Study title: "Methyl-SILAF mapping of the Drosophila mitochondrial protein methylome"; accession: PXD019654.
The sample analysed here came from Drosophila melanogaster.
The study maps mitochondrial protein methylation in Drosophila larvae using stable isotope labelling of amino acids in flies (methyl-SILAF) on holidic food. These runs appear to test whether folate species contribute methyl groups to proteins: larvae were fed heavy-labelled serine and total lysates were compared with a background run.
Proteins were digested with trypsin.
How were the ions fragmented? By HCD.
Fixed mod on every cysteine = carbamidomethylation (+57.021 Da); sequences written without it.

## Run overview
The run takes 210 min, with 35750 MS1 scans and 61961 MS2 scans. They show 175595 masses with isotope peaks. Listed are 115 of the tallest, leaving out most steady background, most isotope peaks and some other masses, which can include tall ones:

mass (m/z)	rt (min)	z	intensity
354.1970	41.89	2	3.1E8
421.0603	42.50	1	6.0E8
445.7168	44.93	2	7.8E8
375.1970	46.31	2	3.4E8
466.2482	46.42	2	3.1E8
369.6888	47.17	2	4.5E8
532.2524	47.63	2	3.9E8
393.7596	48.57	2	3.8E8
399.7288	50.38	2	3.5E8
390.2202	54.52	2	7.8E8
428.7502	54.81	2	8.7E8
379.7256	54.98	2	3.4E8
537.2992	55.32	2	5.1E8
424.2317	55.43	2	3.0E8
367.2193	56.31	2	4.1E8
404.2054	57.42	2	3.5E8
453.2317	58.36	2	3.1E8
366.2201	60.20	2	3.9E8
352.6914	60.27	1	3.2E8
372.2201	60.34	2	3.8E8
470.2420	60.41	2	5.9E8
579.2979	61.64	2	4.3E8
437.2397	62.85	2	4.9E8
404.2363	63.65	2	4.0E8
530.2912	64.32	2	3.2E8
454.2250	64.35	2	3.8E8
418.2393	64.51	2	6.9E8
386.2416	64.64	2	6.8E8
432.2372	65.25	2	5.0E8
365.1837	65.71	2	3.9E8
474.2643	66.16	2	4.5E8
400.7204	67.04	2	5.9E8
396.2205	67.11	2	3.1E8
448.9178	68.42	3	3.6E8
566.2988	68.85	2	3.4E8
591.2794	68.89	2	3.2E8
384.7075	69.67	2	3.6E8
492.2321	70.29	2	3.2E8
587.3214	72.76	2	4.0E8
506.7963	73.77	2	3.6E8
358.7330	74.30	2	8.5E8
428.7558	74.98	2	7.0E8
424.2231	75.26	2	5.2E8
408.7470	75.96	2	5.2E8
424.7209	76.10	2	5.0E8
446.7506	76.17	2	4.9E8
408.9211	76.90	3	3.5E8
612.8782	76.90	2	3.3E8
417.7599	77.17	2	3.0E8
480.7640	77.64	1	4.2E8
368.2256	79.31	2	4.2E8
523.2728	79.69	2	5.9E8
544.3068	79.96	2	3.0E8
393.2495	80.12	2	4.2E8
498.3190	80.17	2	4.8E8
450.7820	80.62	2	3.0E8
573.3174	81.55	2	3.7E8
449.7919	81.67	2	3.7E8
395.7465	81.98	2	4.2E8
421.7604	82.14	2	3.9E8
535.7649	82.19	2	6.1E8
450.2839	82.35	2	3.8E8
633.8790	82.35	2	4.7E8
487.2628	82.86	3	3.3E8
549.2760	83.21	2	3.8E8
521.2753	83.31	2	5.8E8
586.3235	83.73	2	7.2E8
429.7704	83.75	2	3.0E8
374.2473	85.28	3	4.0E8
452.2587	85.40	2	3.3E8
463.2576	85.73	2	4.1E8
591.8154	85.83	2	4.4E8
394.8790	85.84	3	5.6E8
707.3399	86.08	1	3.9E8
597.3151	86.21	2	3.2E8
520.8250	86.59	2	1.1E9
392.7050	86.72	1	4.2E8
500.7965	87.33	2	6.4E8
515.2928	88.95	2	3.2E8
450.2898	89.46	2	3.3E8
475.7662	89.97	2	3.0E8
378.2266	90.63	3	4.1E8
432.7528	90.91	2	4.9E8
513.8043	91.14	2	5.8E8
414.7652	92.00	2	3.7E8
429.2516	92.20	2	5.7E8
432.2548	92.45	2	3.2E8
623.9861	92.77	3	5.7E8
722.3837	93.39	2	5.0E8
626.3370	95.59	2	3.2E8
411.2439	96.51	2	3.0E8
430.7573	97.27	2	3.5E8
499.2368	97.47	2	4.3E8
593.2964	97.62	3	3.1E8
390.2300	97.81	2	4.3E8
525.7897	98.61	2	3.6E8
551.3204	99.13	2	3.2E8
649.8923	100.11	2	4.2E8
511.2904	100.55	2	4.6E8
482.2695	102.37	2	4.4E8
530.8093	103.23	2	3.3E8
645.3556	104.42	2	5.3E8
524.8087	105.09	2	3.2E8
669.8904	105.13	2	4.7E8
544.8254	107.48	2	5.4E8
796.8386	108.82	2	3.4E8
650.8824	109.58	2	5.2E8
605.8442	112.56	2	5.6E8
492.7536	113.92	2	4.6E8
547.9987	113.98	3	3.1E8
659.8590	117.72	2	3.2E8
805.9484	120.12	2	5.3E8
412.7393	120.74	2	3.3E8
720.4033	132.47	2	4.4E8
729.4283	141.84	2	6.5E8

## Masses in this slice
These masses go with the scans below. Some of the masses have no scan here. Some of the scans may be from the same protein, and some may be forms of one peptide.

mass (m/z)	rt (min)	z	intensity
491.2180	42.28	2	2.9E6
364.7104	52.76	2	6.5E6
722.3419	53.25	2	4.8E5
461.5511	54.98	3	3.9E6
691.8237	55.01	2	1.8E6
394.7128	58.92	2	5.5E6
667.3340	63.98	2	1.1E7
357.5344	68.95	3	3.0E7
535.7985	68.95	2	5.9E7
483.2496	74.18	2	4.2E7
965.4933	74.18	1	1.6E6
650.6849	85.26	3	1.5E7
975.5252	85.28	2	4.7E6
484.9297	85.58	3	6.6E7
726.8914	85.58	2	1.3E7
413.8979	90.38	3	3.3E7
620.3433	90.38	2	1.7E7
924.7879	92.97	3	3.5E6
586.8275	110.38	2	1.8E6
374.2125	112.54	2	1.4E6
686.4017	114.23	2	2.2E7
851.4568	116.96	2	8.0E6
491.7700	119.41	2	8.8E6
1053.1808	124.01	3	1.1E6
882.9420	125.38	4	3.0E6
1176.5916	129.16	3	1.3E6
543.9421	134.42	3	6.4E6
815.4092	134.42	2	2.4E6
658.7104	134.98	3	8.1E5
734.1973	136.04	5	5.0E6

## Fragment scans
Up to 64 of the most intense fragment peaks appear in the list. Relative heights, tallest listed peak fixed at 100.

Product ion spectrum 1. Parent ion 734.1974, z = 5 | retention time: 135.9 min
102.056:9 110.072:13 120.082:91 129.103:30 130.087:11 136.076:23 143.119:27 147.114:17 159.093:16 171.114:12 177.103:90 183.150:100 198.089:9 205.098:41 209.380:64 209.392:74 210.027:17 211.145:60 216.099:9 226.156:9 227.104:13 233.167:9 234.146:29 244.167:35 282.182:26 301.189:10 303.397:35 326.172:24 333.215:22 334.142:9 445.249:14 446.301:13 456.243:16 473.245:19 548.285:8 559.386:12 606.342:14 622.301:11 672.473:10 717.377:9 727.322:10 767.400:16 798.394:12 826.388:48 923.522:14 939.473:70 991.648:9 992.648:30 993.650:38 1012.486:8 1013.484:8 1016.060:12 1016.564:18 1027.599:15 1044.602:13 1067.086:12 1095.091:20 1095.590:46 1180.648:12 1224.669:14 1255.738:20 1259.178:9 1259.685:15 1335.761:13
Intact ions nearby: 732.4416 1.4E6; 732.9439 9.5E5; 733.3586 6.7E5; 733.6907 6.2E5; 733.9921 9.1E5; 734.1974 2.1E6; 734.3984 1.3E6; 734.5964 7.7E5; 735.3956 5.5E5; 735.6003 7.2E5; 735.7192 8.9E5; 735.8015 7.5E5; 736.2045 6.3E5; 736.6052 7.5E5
Identified fragments:
120.082,imm. F
177.103,a2
939.473,b9
826.388,b8
1095.590,y19 2+ M+1
205.098,b2
129.103,y1-H2O
234.146,y2
282.182,int. PLA
136.076,imm. Y
333.215,y3
1095.091,y19 2+
1016.564,y17 2+ M+1
147.114,y1
159.093,imm. W
1259.685,y23 2+ M+1
110.072,imm. H
446.301,y4
1044.602,y9
1335.761,y11
1016.060,y17 2+
798.394,a8
559.386,y5
130.087,y1-NH3
672.473,y6
727.322,b7
198.089,int. ASG-H2O
102.056,imm. E
216.099,int. ASG
334.142,b3
1259.178,y23 2+
Putative peptide: GFEAGQHVIPLASGLGTWTTHAVYKEDQLLIVSK selected as M+1, strong
From: Enoyl-[acyl-carrier-protein] reductase, mitochondrial (Mecr, Q9V6U9)

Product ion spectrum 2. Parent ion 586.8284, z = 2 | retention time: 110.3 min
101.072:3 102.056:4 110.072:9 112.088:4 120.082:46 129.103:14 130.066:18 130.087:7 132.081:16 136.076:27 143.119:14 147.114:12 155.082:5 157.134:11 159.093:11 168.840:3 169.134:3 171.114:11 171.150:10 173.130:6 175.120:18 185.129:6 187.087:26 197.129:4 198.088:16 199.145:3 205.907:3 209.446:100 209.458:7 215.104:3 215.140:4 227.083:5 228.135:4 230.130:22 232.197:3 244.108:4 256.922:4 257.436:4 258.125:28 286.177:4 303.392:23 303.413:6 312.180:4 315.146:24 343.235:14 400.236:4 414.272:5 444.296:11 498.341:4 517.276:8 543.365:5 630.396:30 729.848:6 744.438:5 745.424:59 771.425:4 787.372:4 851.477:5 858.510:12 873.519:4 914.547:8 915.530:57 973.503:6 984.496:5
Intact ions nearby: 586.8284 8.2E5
Identified fragments:
745.424,y7
915.530,y9
630.396,y6
258.125,b2
315.146,b3
230.130,a2
175.120,y1
858.510,y8
444.296,y4
159.093,imm. W
543.365,y5
112.088,imm. R-NH3
Putative peptide: AWGIN(deam)SVGIVR, very strong
From: Enoyl-[acyl-carrier-protein] reductase, mitochondrial (Mecr, Q9V6U9)

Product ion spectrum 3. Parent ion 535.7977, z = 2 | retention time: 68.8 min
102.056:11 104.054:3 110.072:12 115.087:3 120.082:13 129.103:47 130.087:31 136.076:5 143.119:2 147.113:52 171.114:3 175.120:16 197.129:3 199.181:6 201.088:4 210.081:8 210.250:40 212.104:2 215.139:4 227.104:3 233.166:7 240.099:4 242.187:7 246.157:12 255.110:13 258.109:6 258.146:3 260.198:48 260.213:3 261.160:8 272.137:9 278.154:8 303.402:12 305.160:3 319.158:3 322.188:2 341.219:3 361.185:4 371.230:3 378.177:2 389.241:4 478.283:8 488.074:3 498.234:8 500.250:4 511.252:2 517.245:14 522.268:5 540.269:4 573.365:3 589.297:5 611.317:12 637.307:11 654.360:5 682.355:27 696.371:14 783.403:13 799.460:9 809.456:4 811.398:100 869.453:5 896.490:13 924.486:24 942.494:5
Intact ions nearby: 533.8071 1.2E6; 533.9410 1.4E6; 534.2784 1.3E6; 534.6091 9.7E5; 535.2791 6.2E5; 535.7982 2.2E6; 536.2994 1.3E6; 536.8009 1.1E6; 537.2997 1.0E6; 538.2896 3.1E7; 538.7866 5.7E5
Identified fragments:
811.398,b7
147.113,y1
260.198,y2
129.103,y1-H2O
130.087,y1-NH3
682.355,b6
924.486,b8
255.110,b2-NH3
896.490,a8
783.403,a7
611.317,b5
102.056,imm. E
799.460,y7
272.137,b2
498.234,b4
478.283,y8 2+
242.187,y2-H2O
654.360,a6
201.088,int. AE
540.269,int. PEIAE
389.241,y3
371.230,y3-H2O
573.365,y5
227.104,int. PE
Putative peptide: DRPEIAELK, very strong
From: Enoyl-[acyl-carrier-protein] reductase, mitochondrial (Mecr, Q9V6U9)

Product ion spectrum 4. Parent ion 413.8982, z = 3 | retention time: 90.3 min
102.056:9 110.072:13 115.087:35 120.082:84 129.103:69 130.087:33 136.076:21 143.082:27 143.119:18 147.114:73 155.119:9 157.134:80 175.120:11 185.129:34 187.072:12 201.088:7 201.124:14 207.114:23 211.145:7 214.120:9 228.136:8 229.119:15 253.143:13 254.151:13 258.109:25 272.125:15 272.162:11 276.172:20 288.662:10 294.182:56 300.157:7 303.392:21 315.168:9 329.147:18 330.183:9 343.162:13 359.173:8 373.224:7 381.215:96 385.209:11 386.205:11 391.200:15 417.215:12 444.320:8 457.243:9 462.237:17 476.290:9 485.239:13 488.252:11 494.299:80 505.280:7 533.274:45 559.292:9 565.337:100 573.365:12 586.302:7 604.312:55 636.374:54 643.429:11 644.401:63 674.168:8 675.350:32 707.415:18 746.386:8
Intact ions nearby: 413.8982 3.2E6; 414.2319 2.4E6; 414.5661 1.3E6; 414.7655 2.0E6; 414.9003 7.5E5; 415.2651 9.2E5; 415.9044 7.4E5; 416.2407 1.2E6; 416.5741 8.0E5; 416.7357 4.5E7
Identified fragments:
565.337,y5
381.215,y3
120.082,imm. F
494.299,y4
147.114,y1
129.103,y1-H2O
294.182,y2
604.312,b6
636.374,y6
533.274,b5
115.087,int. AA-CO
130.087,y1-NH3
675.350,b7
143.082,int. AA
258.109,int. DAA
276.172,b2
329.147,int. DAAA
707.415,y7
462.237,b4
391.200,b3
201.124,int. LS
254.151,int. ALS-H2O
187.072,int. DA
386.205,int. KDAA
272.162,int. ALS
476.290,y4-H2O
315.168,int. KDA
214.120,int. AAA
746.386,b8
586.302,b6-H2O
505.280,a5
Putative peptide: FKDAAAAALSFK, very strong
From: Enoyl-[acyl-carrier-protein] reductase, mitochondrial (Mecr, Q9V6U9)
Apparently also in the isolation window: ALAEALLK (2+, m/z 414.77): b2 185.129, b4 385.209, y4 444.320, y5 573.365, y6 644.401

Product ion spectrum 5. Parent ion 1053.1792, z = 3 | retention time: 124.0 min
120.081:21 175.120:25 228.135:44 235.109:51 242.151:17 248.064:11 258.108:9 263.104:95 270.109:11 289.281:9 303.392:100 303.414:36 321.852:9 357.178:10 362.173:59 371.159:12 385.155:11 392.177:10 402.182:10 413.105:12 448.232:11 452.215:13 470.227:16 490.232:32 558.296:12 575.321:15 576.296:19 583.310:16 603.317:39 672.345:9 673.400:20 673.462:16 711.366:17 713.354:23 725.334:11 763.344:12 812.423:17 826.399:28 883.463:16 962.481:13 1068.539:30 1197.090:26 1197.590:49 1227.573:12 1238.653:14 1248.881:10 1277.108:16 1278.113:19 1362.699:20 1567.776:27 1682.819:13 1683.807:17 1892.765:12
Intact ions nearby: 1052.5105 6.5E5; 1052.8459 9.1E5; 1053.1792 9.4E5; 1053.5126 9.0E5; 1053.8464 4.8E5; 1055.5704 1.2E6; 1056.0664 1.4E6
Identified fragments:
263.104,b2
362.173,b3
235.109,a2
1197.590,y23 2+ M+1
228.135,int. VQ
603.317,b5
490.232,b4
1068.539,y9
1567.776,y15
1197.090,y23 2+
175.120,y1
713.354,y5
120.081,imm. F
576.296,y4
242.151,int. QL
711.366,y13-H2O 2+
812.423,y6
470.227,int. PGDTV
1277.108,y24 2+
883.463,y7
583.310,int. PGDTVI
575.321,a5
1238.653,y11
1682.819,y16
962.481,y18 2+
763.344,b6
371.159,int. PGDT
448.232,y3
270.109,int. PGD
357.178,y5 2+
402.182,int. QLC
Putative peptide: DFVQLCPGDTVIQN(deam)GANSAVGQAVHQLCR selected as M+2, strong
From: Enoyl-[acyl-carrier-protein] reductase, mitochondrial (Mecr, Q9V6U9)

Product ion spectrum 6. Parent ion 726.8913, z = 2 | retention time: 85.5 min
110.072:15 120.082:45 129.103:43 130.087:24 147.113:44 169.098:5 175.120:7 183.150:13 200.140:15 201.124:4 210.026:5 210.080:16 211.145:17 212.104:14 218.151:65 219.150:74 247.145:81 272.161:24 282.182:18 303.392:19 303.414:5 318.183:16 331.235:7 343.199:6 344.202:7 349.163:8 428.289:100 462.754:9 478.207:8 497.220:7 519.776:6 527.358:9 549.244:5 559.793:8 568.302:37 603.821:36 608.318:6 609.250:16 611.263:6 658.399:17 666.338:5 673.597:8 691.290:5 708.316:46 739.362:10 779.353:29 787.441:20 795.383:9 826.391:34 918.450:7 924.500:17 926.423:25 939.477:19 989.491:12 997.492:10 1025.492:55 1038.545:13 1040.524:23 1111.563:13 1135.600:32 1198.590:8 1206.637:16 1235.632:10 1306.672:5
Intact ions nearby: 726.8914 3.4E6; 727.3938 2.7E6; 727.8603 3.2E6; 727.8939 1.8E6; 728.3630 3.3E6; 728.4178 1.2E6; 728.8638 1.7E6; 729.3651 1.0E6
Identified fragments:
428.289,y4
247.145,b2
219.150,a2
218.151,y2
1025.492,b9
708.316,int. PNHEMV
120.082,imm. F
147.113,y1
129.103,y1-H2O
568.302,y10 2+
603.821,y11 2+
1135.600,y10
926.423,b8
130.087,y1-NH3
787.441,y7
282.182,int. PLA
924.500,y8
211.145,int. PL
658.399,y6
318.183,b3
1206.637,y11
609.250,int. PNHEM
110.072,imm. H
200.140,y2-H2O
212.104,int. PN
183.150,int. PL-CO
1038.545,y9
1235.632,b11
997.492,a9
795.383,b7
462.754,y8 2+
527.358,y5
559.793,y10-NH3 2+
349.163,int. PNH
478.207,int. PNHE
497.220,int. HEMV
331.235,y3
519.776,y9 2+
1306.672,b12
169.098,int. AP
666.338,b6
201.124,y2-NH3
Putative peptide: FVAPNHEMVPLAK, very strong
From: Enoyl-[acyl-carrier-protein] reductase, mitochondrial (Mecr, Q9V6U9)
Apparently also in the isolation window: AGAGSATLSMAYAGAR (2+, m/z 727.86): y1 175.120, y6 608.318, y7 739.362, y8 826.391, y9 939.477, y10 1040.524, y11 1111.563, y12 1198.590

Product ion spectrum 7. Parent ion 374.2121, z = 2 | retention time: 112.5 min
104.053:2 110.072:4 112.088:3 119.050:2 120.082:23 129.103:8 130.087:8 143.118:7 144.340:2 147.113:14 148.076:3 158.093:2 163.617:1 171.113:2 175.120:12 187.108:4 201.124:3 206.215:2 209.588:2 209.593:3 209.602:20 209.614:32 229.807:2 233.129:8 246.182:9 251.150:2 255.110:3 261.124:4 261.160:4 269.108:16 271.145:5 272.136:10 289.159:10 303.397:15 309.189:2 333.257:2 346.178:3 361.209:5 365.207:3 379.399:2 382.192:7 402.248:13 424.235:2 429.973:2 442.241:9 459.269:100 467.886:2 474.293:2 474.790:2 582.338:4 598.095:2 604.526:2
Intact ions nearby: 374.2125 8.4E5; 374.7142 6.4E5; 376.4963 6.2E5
Identified fragments:
120.082,imm. F
402.248,y4
175.120,y1
272.136,y3-NH3
261.160,int. FL
112.088,imm. R-NH3
346.178,b3
365.207,prec-H2O 2+
158.093,y1-NH3
171.113,a2
Putative peptide: TPFLGGR, strong
From: DNA polymerase subunit gamma-1, mitochondrial (PolG1, Q27607)

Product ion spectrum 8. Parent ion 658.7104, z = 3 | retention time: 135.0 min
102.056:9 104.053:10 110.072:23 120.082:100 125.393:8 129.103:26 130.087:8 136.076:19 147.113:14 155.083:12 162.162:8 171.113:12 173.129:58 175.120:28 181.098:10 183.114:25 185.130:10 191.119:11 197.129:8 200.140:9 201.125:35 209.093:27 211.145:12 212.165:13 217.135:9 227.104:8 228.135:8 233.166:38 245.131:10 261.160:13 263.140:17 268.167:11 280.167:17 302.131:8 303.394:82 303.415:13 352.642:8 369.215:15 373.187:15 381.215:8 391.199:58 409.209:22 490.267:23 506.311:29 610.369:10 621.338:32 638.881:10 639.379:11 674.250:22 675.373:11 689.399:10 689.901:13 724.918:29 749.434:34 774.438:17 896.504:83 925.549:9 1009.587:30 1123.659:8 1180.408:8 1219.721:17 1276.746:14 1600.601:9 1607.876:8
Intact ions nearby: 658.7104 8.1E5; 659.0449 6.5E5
Identified fragments:
120.082,imm. F
896.504,y7
391.199,int. FKD
749.434,y6
621.338,y5
1009.587,y8
724.918,y13 2+
506.311,y4
175.120,y1
209.093,b2-H2O
409.209,b4-H2O
1219.721,y10
369.215,int. TGPL
1276.746,y11
689.901,y12 2+ M+1
268.167,int. GPL
639.379,y11 2+ M+1
610.369,y10 2+
689.399,y12 2+
638.881,y11 2+
102.056,a1
227.104,b2
Putative peptide: EPVTVATGPLIFKDIAFR, very strong
From: Enoyl-[acyl-carrier-protein] reductase, mitochondrial (Mecr, Q9V6U9)

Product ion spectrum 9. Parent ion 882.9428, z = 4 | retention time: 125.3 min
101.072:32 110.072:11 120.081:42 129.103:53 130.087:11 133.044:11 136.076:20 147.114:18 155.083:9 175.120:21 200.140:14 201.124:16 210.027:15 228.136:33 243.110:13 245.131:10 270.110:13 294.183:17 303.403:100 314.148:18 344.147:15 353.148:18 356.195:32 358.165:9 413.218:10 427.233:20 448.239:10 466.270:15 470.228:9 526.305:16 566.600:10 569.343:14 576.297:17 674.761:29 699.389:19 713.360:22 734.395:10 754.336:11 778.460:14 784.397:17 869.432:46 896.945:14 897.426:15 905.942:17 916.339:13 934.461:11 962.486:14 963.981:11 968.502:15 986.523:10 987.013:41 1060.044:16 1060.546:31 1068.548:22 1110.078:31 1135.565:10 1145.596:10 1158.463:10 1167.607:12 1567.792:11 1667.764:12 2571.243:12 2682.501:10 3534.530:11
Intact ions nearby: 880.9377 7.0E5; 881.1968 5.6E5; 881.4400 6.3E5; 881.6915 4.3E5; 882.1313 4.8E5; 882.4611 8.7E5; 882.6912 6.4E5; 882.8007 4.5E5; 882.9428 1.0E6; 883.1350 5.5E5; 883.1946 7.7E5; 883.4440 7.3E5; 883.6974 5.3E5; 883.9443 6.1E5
Identified fragments:
120.081,imm. F
228.136,int. AVG
101.072,imm. Q
356.195,int. AVGQ
1068.548,y9
713.360,y5
175.120,y1
784.397,y15 2+
905.942,y17 2+
576.297,y4
897.426,y17-NH3 2+
962.486,y18 2+
896.945,y17-H2O 2+
243.110,int. GAN
270.110,int. PGD
1167.607,y10
110.072,imm. H
133.044,imm. C(cam)
1567.792,y15
734.395,b6
1135.565,b9
245.131,b2
448.239,y3
470.228,int. PGDTV
Putative peptide: MLKDFVQLCPGDTVIQN(deam)GANSAVGQAVHQLCR selected as M+1, strong
From: Enoyl-[acyl-carrier-protein] reductase, mitochondrial (Mecr, Q9V6U9)

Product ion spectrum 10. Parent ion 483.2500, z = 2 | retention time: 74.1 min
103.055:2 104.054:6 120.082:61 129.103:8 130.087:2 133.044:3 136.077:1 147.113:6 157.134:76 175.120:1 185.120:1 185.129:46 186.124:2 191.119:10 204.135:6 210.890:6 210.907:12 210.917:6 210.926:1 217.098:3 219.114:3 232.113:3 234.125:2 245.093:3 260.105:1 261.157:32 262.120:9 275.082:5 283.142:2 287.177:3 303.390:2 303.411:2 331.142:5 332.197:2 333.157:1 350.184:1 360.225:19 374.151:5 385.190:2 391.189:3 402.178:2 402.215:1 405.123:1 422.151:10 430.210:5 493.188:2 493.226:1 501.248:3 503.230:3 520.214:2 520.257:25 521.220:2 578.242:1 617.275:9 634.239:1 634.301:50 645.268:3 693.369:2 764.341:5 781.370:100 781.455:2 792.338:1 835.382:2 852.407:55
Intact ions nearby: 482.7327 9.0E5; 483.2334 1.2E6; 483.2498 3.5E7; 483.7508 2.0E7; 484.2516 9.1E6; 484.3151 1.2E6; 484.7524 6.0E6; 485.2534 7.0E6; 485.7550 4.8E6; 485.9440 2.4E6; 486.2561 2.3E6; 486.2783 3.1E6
Identified fragments:
781.370,y7
157.134,a2
120.082,imm. F
852.407,y8
634.301,y6
185.129,b2
261.157,y3
520.257,y5
360.225,y4
422.151,int. FNC
191.119,int. AF-CO
617.275,y6-NH3
262.120,int. FN
129.103,y1-H2O
204.135,y2
147.113,y1
764.341,y7-NH3
275.082,int. NC
374.151,int. NCV
133.044,imm. C(cam)
219.114,int. AF
391.189,y7 2+
232.113,int. CV-CO
503.230,y5-NH3
130.087,y1-NH3
835.382,y8-NH3
234.125,int. FN-CO
521.220,int. FNCV
493.188,int. AFNC
332.197,b3
186.124,y2-H2O
333.157,int. AFN
260.105,int. CV
Putative peptide: LAFNCVGGK, very strong
From: Enoyl-[acyl-carrier-protein] reductase, mitochondrial (Mecr, Q9V6U9)

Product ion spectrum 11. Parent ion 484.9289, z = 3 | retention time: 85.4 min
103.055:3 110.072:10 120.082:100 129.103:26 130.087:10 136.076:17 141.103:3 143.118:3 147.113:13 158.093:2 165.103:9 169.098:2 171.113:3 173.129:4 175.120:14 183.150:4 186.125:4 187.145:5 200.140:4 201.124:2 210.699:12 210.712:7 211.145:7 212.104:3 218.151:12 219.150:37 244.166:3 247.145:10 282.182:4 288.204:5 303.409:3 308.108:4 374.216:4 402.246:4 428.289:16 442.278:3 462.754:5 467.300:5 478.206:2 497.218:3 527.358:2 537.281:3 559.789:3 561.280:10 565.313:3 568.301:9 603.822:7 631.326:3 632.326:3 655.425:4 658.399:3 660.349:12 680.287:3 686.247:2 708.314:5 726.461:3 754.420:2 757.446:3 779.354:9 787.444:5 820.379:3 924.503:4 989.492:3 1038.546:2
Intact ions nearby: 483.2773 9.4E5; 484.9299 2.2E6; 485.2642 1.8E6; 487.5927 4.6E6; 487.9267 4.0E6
Same neutral mass as scan 6, at another charge and at about the same time. Recurring here: scan 6's y5, y6, y7, y8, y8 2+, y9, y10 2+ and y11 2+.
Identified fragments:
120.082,imm. F
219.150,a2
129.103,y1-H2O
428.289,y4
147.113,y1
218.151,y2
130.087,y1-NH3
110.072,imm. H
247.145,b2
568.301,y10 2+
603.822,y11 2+
211.145,int. PL
462.754,y8 2+
708.314,int. PNHEMV
787.444,y7
924.503,y8
200.140,y2-H2O
183.150,int. PL-CO
282.182,int. PLA
143.118,int. VA-CO
658.399,y6
141.103,int. AP-CO
559.789,y10-NH3 2+
212.104,int. PN
497.218,int. HEMV
171.113,int. VA
527.358,y5
201.124,y2-NH3
169.098,int. AP
478.206,int. PNHE
1038.546,y9
Putative peptide: FVAPNHEMVPLAK, very strong
From: Enoyl-[acyl-carrier-protein] reductase, mitochondrial (Mecr, Q9V6U9)

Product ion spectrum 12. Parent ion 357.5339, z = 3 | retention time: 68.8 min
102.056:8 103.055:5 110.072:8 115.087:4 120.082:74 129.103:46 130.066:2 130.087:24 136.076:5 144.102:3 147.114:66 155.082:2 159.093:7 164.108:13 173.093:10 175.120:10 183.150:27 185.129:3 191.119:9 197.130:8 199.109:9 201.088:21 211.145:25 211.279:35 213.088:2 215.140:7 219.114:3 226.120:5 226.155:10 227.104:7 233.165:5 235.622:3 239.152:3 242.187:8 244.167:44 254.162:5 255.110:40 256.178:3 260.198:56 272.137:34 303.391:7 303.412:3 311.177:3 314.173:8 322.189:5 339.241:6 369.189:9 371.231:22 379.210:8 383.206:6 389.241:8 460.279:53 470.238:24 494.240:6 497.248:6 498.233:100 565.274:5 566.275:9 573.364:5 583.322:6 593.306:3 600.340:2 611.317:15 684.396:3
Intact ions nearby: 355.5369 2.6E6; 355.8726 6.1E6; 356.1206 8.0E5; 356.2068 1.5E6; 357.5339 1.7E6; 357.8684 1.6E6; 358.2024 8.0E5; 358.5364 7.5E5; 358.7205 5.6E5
Same neutral mass as scan 3, in a different charge state and at about the same time. Recurring here: that scan's b2, b4, b5, y1, y2, y3 and y5.
Identified fragments:
498.233,b4
147.114,y1
260.198,y2
460.279,y4
129.103,y1-H2O
255.110,b2-NH3
272.137,b2
470.238,a4
130.087,y1-NH3
371.231,y3-H2O
201.088,int. AE
611.317,b5
173.093,int. AE-CO
199.109,int. PE-CO
369.189,b3
389.241,y3
102.056,imm. E
314.173,int. EIA
242.187,y2-H2O
227.104,int. PE
383.206,int. RPE
583.322,a5
254.162,int. RP
573.364,y5
593.306,b5-H2O
684.396,y6-H2O
185.129,int. IA
Putative peptide: DRPEIAELK, very strong
From: Enoyl-[acyl-carrier-protein] reductase, mitochondrial (Mecr, Q9V6U9)

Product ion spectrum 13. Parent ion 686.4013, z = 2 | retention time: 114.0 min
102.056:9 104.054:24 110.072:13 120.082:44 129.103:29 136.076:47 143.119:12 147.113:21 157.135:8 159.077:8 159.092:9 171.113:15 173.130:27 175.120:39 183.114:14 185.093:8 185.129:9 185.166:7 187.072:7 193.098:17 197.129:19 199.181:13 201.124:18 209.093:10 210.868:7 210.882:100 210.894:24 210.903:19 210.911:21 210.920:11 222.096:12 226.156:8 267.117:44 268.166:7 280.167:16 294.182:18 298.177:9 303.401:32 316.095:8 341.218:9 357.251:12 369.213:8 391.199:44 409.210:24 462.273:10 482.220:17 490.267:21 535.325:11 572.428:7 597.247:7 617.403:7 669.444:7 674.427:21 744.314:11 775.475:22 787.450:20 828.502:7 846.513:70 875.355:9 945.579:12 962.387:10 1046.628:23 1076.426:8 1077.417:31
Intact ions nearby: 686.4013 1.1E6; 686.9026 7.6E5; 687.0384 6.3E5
Compared with scan 8, this peptide measures about 602.32 Da lighter. Shifted by that mass: scan 8's y6 to 147.113 (y1 here), y7 to 294.182 (y2 here), y10 to 617.403 (y5 here), y11 to 674.427 (y6 here).
Identified fragments:
846.513,y8
120.082,imm. F
129.103,y1-H2O
409.210,b4-H2O
1046.628,y10
775.475,y7
147.113,y1
674.427,y6
294.182,y2
945.579,y9
209.093,b2-H2O
102.056,a1
298.177,a3
369.213,int. TGPL
617.403,y5
828.502,y8-H2O
268.166,int. GPL
Putative peptide: EPVTVATGPLIFK, very strong
From: Enoyl-[acyl-carrier-protein] reductase, mitochondrial (Mecr, Q9V6U9)

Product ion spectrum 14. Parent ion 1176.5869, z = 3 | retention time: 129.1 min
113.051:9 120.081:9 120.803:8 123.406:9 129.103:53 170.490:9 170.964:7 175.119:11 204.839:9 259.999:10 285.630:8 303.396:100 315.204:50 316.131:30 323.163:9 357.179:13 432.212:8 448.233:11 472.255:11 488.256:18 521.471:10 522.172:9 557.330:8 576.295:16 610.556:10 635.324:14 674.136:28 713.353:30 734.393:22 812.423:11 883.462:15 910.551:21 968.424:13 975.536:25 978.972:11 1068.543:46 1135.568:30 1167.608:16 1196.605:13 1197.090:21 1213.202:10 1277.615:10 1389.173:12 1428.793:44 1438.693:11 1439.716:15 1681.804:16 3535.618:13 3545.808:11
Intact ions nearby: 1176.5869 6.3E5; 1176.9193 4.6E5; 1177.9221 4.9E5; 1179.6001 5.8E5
Identified fragments:
1068.543,y9
713.353,y5
1135.568,b9
975.536,b8
734.393,b6
488.256,b4
1167.608,y10
576.295,y4
1439.716,y13
883.462,y7
635.324,b5
1196.605,y23 2+
357.179,y5 2+
175.119,y1
448.233,y3
812.423,y6
120.081,imm. F
Putative peptide: MLKDFVQLCPGDTVIQNGANSAVGQAVHQLCR selected as M+1, weak / MLKDFVQLCPGDTVIQN(deam)GANSAVGQAVHQLCR, very weak / MLKDFVQLCPGDTVIQ(deam)NGANSAVGQAVHQLCR, very weak
Deamidation and a 13C precursor both add about 1 Da.
From: Enoyl-[acyl-carrier-protein] reductase, mitochondrial (Mecr, Q9V6U9)

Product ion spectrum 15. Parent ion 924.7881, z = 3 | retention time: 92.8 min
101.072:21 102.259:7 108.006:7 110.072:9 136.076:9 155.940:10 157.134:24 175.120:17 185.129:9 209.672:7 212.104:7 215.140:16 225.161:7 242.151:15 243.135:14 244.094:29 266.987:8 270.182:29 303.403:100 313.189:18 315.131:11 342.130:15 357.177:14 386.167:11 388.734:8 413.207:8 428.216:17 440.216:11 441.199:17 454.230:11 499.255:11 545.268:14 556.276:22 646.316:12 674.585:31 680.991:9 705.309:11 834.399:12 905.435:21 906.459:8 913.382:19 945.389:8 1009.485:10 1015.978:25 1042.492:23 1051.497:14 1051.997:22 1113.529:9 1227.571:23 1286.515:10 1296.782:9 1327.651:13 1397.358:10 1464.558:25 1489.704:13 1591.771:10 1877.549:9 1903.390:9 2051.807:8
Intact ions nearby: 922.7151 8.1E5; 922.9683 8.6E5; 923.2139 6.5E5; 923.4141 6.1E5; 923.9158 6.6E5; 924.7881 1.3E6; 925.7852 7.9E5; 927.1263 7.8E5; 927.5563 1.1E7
Identified fragments: no ion series assigned
Putative peptide: not identified

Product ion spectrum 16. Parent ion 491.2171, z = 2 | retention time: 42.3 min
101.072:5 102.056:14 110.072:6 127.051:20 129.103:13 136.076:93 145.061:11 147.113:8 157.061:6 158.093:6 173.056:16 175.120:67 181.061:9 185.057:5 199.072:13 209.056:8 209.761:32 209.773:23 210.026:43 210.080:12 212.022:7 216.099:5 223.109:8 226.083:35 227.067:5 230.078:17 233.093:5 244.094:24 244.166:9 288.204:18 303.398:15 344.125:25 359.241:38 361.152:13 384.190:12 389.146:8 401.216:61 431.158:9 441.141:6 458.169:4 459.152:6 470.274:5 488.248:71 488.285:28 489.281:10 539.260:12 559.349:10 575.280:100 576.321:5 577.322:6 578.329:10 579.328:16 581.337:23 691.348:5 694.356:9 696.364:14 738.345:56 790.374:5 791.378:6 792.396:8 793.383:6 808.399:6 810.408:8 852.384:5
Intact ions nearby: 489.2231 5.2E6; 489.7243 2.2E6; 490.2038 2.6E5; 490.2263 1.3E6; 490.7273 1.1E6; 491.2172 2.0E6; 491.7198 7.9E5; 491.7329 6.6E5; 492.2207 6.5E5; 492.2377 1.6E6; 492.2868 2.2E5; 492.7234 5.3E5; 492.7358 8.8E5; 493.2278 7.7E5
Identified fragments:
575.280,y5
136.076,imm. Y
488.248,y4
175.120,y1
401.216,y3
738.345,y6
226.083,b2-H2O
244.094,b2
102.056,a1
384.190,y3-NH3
389.146,b3-H2O
158.093,y1-NH3
852.384,y7
216.099,a2
227.067,b2-NH3
Putative peptide: ENYSSPER, strong
From: Enoyl-[acyl-carrier-protein] reductase, mitochondrial (Mecr, Q9V6U9)

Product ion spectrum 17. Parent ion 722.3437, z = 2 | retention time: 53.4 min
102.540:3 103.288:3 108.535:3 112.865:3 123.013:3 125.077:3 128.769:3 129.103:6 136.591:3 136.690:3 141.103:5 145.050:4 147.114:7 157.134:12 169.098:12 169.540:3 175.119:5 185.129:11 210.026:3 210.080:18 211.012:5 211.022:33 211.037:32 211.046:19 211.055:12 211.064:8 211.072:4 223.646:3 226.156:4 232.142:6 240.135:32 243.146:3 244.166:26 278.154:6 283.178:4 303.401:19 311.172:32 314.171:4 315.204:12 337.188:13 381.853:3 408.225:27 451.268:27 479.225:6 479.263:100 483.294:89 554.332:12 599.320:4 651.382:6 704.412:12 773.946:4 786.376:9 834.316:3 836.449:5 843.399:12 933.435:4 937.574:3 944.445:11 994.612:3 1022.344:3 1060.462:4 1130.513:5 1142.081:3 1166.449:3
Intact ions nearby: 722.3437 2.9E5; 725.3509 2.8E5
Identified fragments:
843.399,y7
157.134,a2
944.445,y8
185.129,b2
786.376,y6
175.119,y1
1130.513,y10
314.171,b3
Putative peptide: ALEADTGPEQEQR, strong
From: DNA polymerase subunit gamma-1, mitochondrial (PolG1, Q27607)

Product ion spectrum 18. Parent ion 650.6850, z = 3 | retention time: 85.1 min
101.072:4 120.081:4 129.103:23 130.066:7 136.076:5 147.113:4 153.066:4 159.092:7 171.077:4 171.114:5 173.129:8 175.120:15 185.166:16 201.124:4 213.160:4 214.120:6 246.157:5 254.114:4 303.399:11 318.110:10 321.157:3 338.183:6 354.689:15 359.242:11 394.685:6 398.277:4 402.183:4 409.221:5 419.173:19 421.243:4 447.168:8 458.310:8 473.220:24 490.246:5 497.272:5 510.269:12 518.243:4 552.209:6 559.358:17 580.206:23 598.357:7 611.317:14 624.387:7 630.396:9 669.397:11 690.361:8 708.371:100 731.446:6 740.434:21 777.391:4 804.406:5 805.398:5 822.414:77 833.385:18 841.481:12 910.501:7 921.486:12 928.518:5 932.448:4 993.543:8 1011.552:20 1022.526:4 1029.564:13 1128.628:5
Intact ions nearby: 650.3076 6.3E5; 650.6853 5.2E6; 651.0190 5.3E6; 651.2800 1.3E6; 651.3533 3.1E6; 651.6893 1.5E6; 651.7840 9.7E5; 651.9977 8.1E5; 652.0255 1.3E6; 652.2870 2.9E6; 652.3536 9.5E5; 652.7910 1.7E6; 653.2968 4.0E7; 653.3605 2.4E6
Identified fragments:
708.371,y6
822.414,y7
740.434,b8
1011.552,b11-H2O
354.689,y6 2+
175.120,y1
611.317,y5
1029.564,b11
841.481,b9
921.486,y8
510.269,y4
669.397,b7
173.129,int. TV-CO
690.361,y6-H2O
598.357,b6
910.501,b10-H2O
214.120,int. VN
338.183,y2
171.114,int. GL
409.221,y3
136.076,imm. Y
928.518,b10
1128.628,b12
804.406,y7-H2O
201.124,int. TV
1022.526,y9
421.243,b9 2+
398.277,b4
321.157,y2-NH3
Putative peptide: KVGLAEAATSTVNPTTAYR, very strong
From: Enoyl-[acyl-carrier-protein] reductase, mitochondrial (Mecr, Q9V6U9)

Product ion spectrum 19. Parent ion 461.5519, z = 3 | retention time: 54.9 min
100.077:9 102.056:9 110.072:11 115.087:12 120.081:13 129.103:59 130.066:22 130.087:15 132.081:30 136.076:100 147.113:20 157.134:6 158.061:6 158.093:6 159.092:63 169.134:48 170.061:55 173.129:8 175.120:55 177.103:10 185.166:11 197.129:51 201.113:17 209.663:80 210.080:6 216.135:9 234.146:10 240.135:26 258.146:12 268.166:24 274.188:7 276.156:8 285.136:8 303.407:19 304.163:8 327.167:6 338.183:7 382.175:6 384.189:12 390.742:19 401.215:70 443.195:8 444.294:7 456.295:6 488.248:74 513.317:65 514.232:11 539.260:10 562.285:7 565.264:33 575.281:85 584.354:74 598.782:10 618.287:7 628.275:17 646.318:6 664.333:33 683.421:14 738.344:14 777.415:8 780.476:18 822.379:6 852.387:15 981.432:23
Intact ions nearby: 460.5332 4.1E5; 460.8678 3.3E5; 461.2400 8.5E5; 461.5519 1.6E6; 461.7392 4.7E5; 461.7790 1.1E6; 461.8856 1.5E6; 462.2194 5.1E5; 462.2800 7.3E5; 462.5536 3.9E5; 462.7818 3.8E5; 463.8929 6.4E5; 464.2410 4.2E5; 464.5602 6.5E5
Compared with scan 16, the neutral mass is about 401.21 Da heavier. The peaks in common include scan 16's y1, y3, y4, y5, y6 and y7.
Identified fragments:
136.076,imm. Y
575.281,y5
488.248,y4
401.215,y3
159.092,imm. W
175.120,y1
981.432,y8
201.113,y3 2+
628.275,b5-NH3
852.387,y7
738.344,y6
384.189,y3-NH3
514.232,b4-NH3
598.782,y10 2+
102.056,imm. E
304.163,y2
158.093,y1-NH3
Putative peptide: WSKENYSSPER, very strong
From: Enoyl-[acyl-carrier-protein] reductase, mitochondrial (Mecr, Q9V6U9)

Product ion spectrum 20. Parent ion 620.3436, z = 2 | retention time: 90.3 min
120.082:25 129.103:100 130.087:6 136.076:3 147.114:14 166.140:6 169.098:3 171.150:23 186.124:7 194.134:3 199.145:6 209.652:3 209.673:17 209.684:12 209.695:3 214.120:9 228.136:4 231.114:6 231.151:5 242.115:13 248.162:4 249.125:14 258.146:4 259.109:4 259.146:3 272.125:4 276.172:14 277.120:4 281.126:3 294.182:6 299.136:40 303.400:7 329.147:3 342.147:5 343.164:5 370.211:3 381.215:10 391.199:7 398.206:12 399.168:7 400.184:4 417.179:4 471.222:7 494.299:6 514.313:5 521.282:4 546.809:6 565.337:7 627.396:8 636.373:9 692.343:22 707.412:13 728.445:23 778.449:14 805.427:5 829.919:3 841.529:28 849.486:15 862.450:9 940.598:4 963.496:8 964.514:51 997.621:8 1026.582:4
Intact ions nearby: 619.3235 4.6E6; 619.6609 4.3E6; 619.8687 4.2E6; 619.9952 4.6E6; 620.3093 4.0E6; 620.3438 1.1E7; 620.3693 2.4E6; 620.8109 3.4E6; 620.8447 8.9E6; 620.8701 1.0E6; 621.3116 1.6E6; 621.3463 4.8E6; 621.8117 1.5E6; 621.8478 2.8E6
The same neutral mass as scan 4, at another charge and at about the same time. Recurring here: scan 4's b3, y1, y2, y3, y4, y5, y6 and y7.
Identified fragments:
129.103,y1-H2O
964.514,y10
120.082,imm. F
849.486,y9
778.449,y8
276.172,b2
147.114,y1
707.412,y7
381.215,y3
214.120,int. AAA
636.373,y6
565.337,y5
391.199,b3
546.809,y11 2+
130.087,y1-NH3
294.182,y2
494.299,y4
259.146,b2-NH3
329.147,int. DAAA
Putative peptide: FKDAAAAALSFK, very strong
From: Enoyl-[acyl-carrier-protein] reductase, mitochondrial (Mecr, Q9V6U9)
Apparently also in the isolation window: EFTGLGNCLTK (2+, m/z 620.31): y2 248.162, b2 277.120, y6 692.343, y7 805.427, y8 862.450, y9 963.496

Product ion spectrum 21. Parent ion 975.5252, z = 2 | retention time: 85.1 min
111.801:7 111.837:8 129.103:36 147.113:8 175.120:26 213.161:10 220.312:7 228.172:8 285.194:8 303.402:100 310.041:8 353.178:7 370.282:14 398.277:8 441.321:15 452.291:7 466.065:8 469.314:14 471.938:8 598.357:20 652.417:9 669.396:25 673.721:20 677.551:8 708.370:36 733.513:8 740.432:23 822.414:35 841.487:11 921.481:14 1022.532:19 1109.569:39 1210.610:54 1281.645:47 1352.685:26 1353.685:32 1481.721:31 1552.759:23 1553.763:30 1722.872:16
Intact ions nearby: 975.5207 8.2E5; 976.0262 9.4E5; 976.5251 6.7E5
Same neutral mass as scan 18, in a different charge state and at about the same time. Recurring here: scan 18's b7, b8, b9, y1, y6, y7, y8 and y9.
Identified fragments:
1210.610,y11
1281.645,y12
1109.569,y10
708.370,y6
822.414,y7
1353.685,y13 M+1
1481.721,y14
1553.763,y15 M+1
175.120,y1
1352.685,y13
669.396,b7
740.432,b8
1552.759,y15
598.357,b6
1022.532,y9
1722.872,y17
441.321,a5
370.282,a4
921.481,y8
469.314,b5
841.487,b9
398.277,b4
285.194,b3
228.172,b2
452.291,b5-NH3
Putative peptide: KVGLAEAATSTVNPTTAYR, very strong
From: Enoyl-[acyl-carrier-protein] reductase, mitochondrial (Mecr, Q9V6U9)

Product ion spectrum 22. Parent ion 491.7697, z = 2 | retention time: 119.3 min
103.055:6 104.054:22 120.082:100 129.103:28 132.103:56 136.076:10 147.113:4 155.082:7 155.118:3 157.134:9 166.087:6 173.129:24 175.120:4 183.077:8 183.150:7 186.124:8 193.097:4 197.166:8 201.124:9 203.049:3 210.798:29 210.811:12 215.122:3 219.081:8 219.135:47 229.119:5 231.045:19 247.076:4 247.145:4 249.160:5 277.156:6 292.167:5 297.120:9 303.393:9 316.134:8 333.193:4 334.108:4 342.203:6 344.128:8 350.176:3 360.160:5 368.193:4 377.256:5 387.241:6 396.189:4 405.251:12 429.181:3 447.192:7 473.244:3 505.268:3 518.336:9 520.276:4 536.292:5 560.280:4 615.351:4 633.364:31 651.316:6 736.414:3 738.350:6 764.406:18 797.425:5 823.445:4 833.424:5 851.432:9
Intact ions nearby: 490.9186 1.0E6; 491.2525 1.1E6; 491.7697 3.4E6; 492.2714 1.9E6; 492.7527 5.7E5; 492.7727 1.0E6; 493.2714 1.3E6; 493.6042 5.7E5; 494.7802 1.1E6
Identified fragments:
132.103,y1
219.135,y2
633.364,b5
104.054,imm. M
764.406,b6
405.251,b3
136.076,imm. Y
201.124,y2-H2O
518.336,b4
851.432,b7
447.192,y4-H2O
387.241,b3-H2O
342.203,int. ILD
292.167,b2
833.424,b7-H2O
360.160,int. LDM
377.256,a3
823.445,a7
560.280,y5-H2O
334.108,int. DMS
615.351,b5-H2O
473.244,int. ILDM
736.414,a6
350.176,y3
505.268,int. YILD
Putative peptide: KYILDMSI, very strong
From: Enoyl-[acyl-carrier-protein] reductase, mitochondrial (Mecr, Q9V6U9)

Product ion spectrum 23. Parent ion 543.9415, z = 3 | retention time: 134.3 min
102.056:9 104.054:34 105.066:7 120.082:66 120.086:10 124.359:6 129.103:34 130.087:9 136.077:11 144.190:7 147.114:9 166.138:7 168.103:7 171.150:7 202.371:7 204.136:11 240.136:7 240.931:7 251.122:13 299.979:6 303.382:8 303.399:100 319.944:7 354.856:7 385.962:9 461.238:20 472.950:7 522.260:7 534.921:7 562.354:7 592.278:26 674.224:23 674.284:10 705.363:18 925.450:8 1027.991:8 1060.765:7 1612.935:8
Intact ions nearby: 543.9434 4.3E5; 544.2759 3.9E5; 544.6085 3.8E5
Identified fragments:
120.082,imm. F
104.054,imm. M
129.103,y1-H2O
592.278,y5
461.238,y4
705.363,y6
251.122,a2
204.136,y2
102.056,imm. E
147.114,y1
130.087,y1-NH3
925.450,b7
Putative peptide: MFKEIFELMEQGK, strong
From: Enoyl-[acyl-carrier-protein] reductase, mitochondrial (Mecr, Q9V6U9)

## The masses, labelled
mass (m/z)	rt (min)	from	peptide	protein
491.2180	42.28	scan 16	ENYSSPER	Mecr
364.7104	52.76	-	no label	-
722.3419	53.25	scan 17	ALEADTGPEQEQR	PolG1
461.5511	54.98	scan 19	WSKENYSSPER	Mecr
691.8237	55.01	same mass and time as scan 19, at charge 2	WSKENYSSPER	Mecr
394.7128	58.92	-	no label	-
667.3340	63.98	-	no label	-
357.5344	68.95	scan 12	DRPEIAELK	Mecr
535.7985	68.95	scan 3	DRPEIAELK	Mecr
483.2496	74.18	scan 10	LAFNCVGGK	Mecr
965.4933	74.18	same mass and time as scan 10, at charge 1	LAFNCVGGK	Mecr
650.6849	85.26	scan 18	KVGLAEAATSTVNPTTAYR	Mecr
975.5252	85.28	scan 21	KVGLAEAATSTVNPTTAYR	Mecr
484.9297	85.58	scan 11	FVAPNHEMVPLAK	Mecr
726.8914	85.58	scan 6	FVAPNHEMVPLAK	Mecr
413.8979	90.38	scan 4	FKDAAAAALSFK	Mecr
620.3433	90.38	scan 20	FKDAAAAALSFK	Mecr
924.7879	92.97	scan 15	no label	-
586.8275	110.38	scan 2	AWGIN(deam)SVGIVR	Mecr
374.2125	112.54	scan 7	TPFLGGR	PolG1
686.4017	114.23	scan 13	EPVTVATGPLIFK	Mecr
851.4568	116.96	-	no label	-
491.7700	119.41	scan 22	KYILDMSI	Mecr
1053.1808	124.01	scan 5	DFVQLCPGDTVIQN(deam)GANSAVGQAVHQLCR selected as M+2	Mecr
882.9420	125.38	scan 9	MLKDFVQLCPGDTVIQN(deam)GANSAVGQAVHQLCR selected as M+1	Mecr
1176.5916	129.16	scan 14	MLKDFVQLCPGDTVIQNGANSAVGQAVHQLCR selected as M+1 (uncertain)	Mecr
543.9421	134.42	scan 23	MFKEIFELMEQGK	Mecr
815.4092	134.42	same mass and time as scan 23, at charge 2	MFKEIFELMEQGK	Mecr
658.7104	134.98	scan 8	EPVTVATGPLIFKDIAFR	Mecr
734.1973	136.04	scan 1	GFEAGQHVIPLASGLGTWTTHAVYKEDQLLIVSK selected as M+1	Mecr

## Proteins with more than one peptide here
- Scans 1, 2, 3, 4, 5, 6, 8, 9, 10, 11, 12, 13, 14, 16, 18, 19, 20, 21, 22 and 23: 15 peptides of Enoyl-[acyl-carrier-protein] reductase, mitochondrial (Mecr, Q9V6U9). These scans cover residues 101-205, 238-246, 270-287, 294-304, 307-344 and 350-357 of its 357 residues.
- Scans 7 and 17: 2 peptides of DNA polymerase subunit gamma-1, mitochondrial (PolG1, Q27607). These scans cover residues 976-982 and 986-998 of its 1145 residues.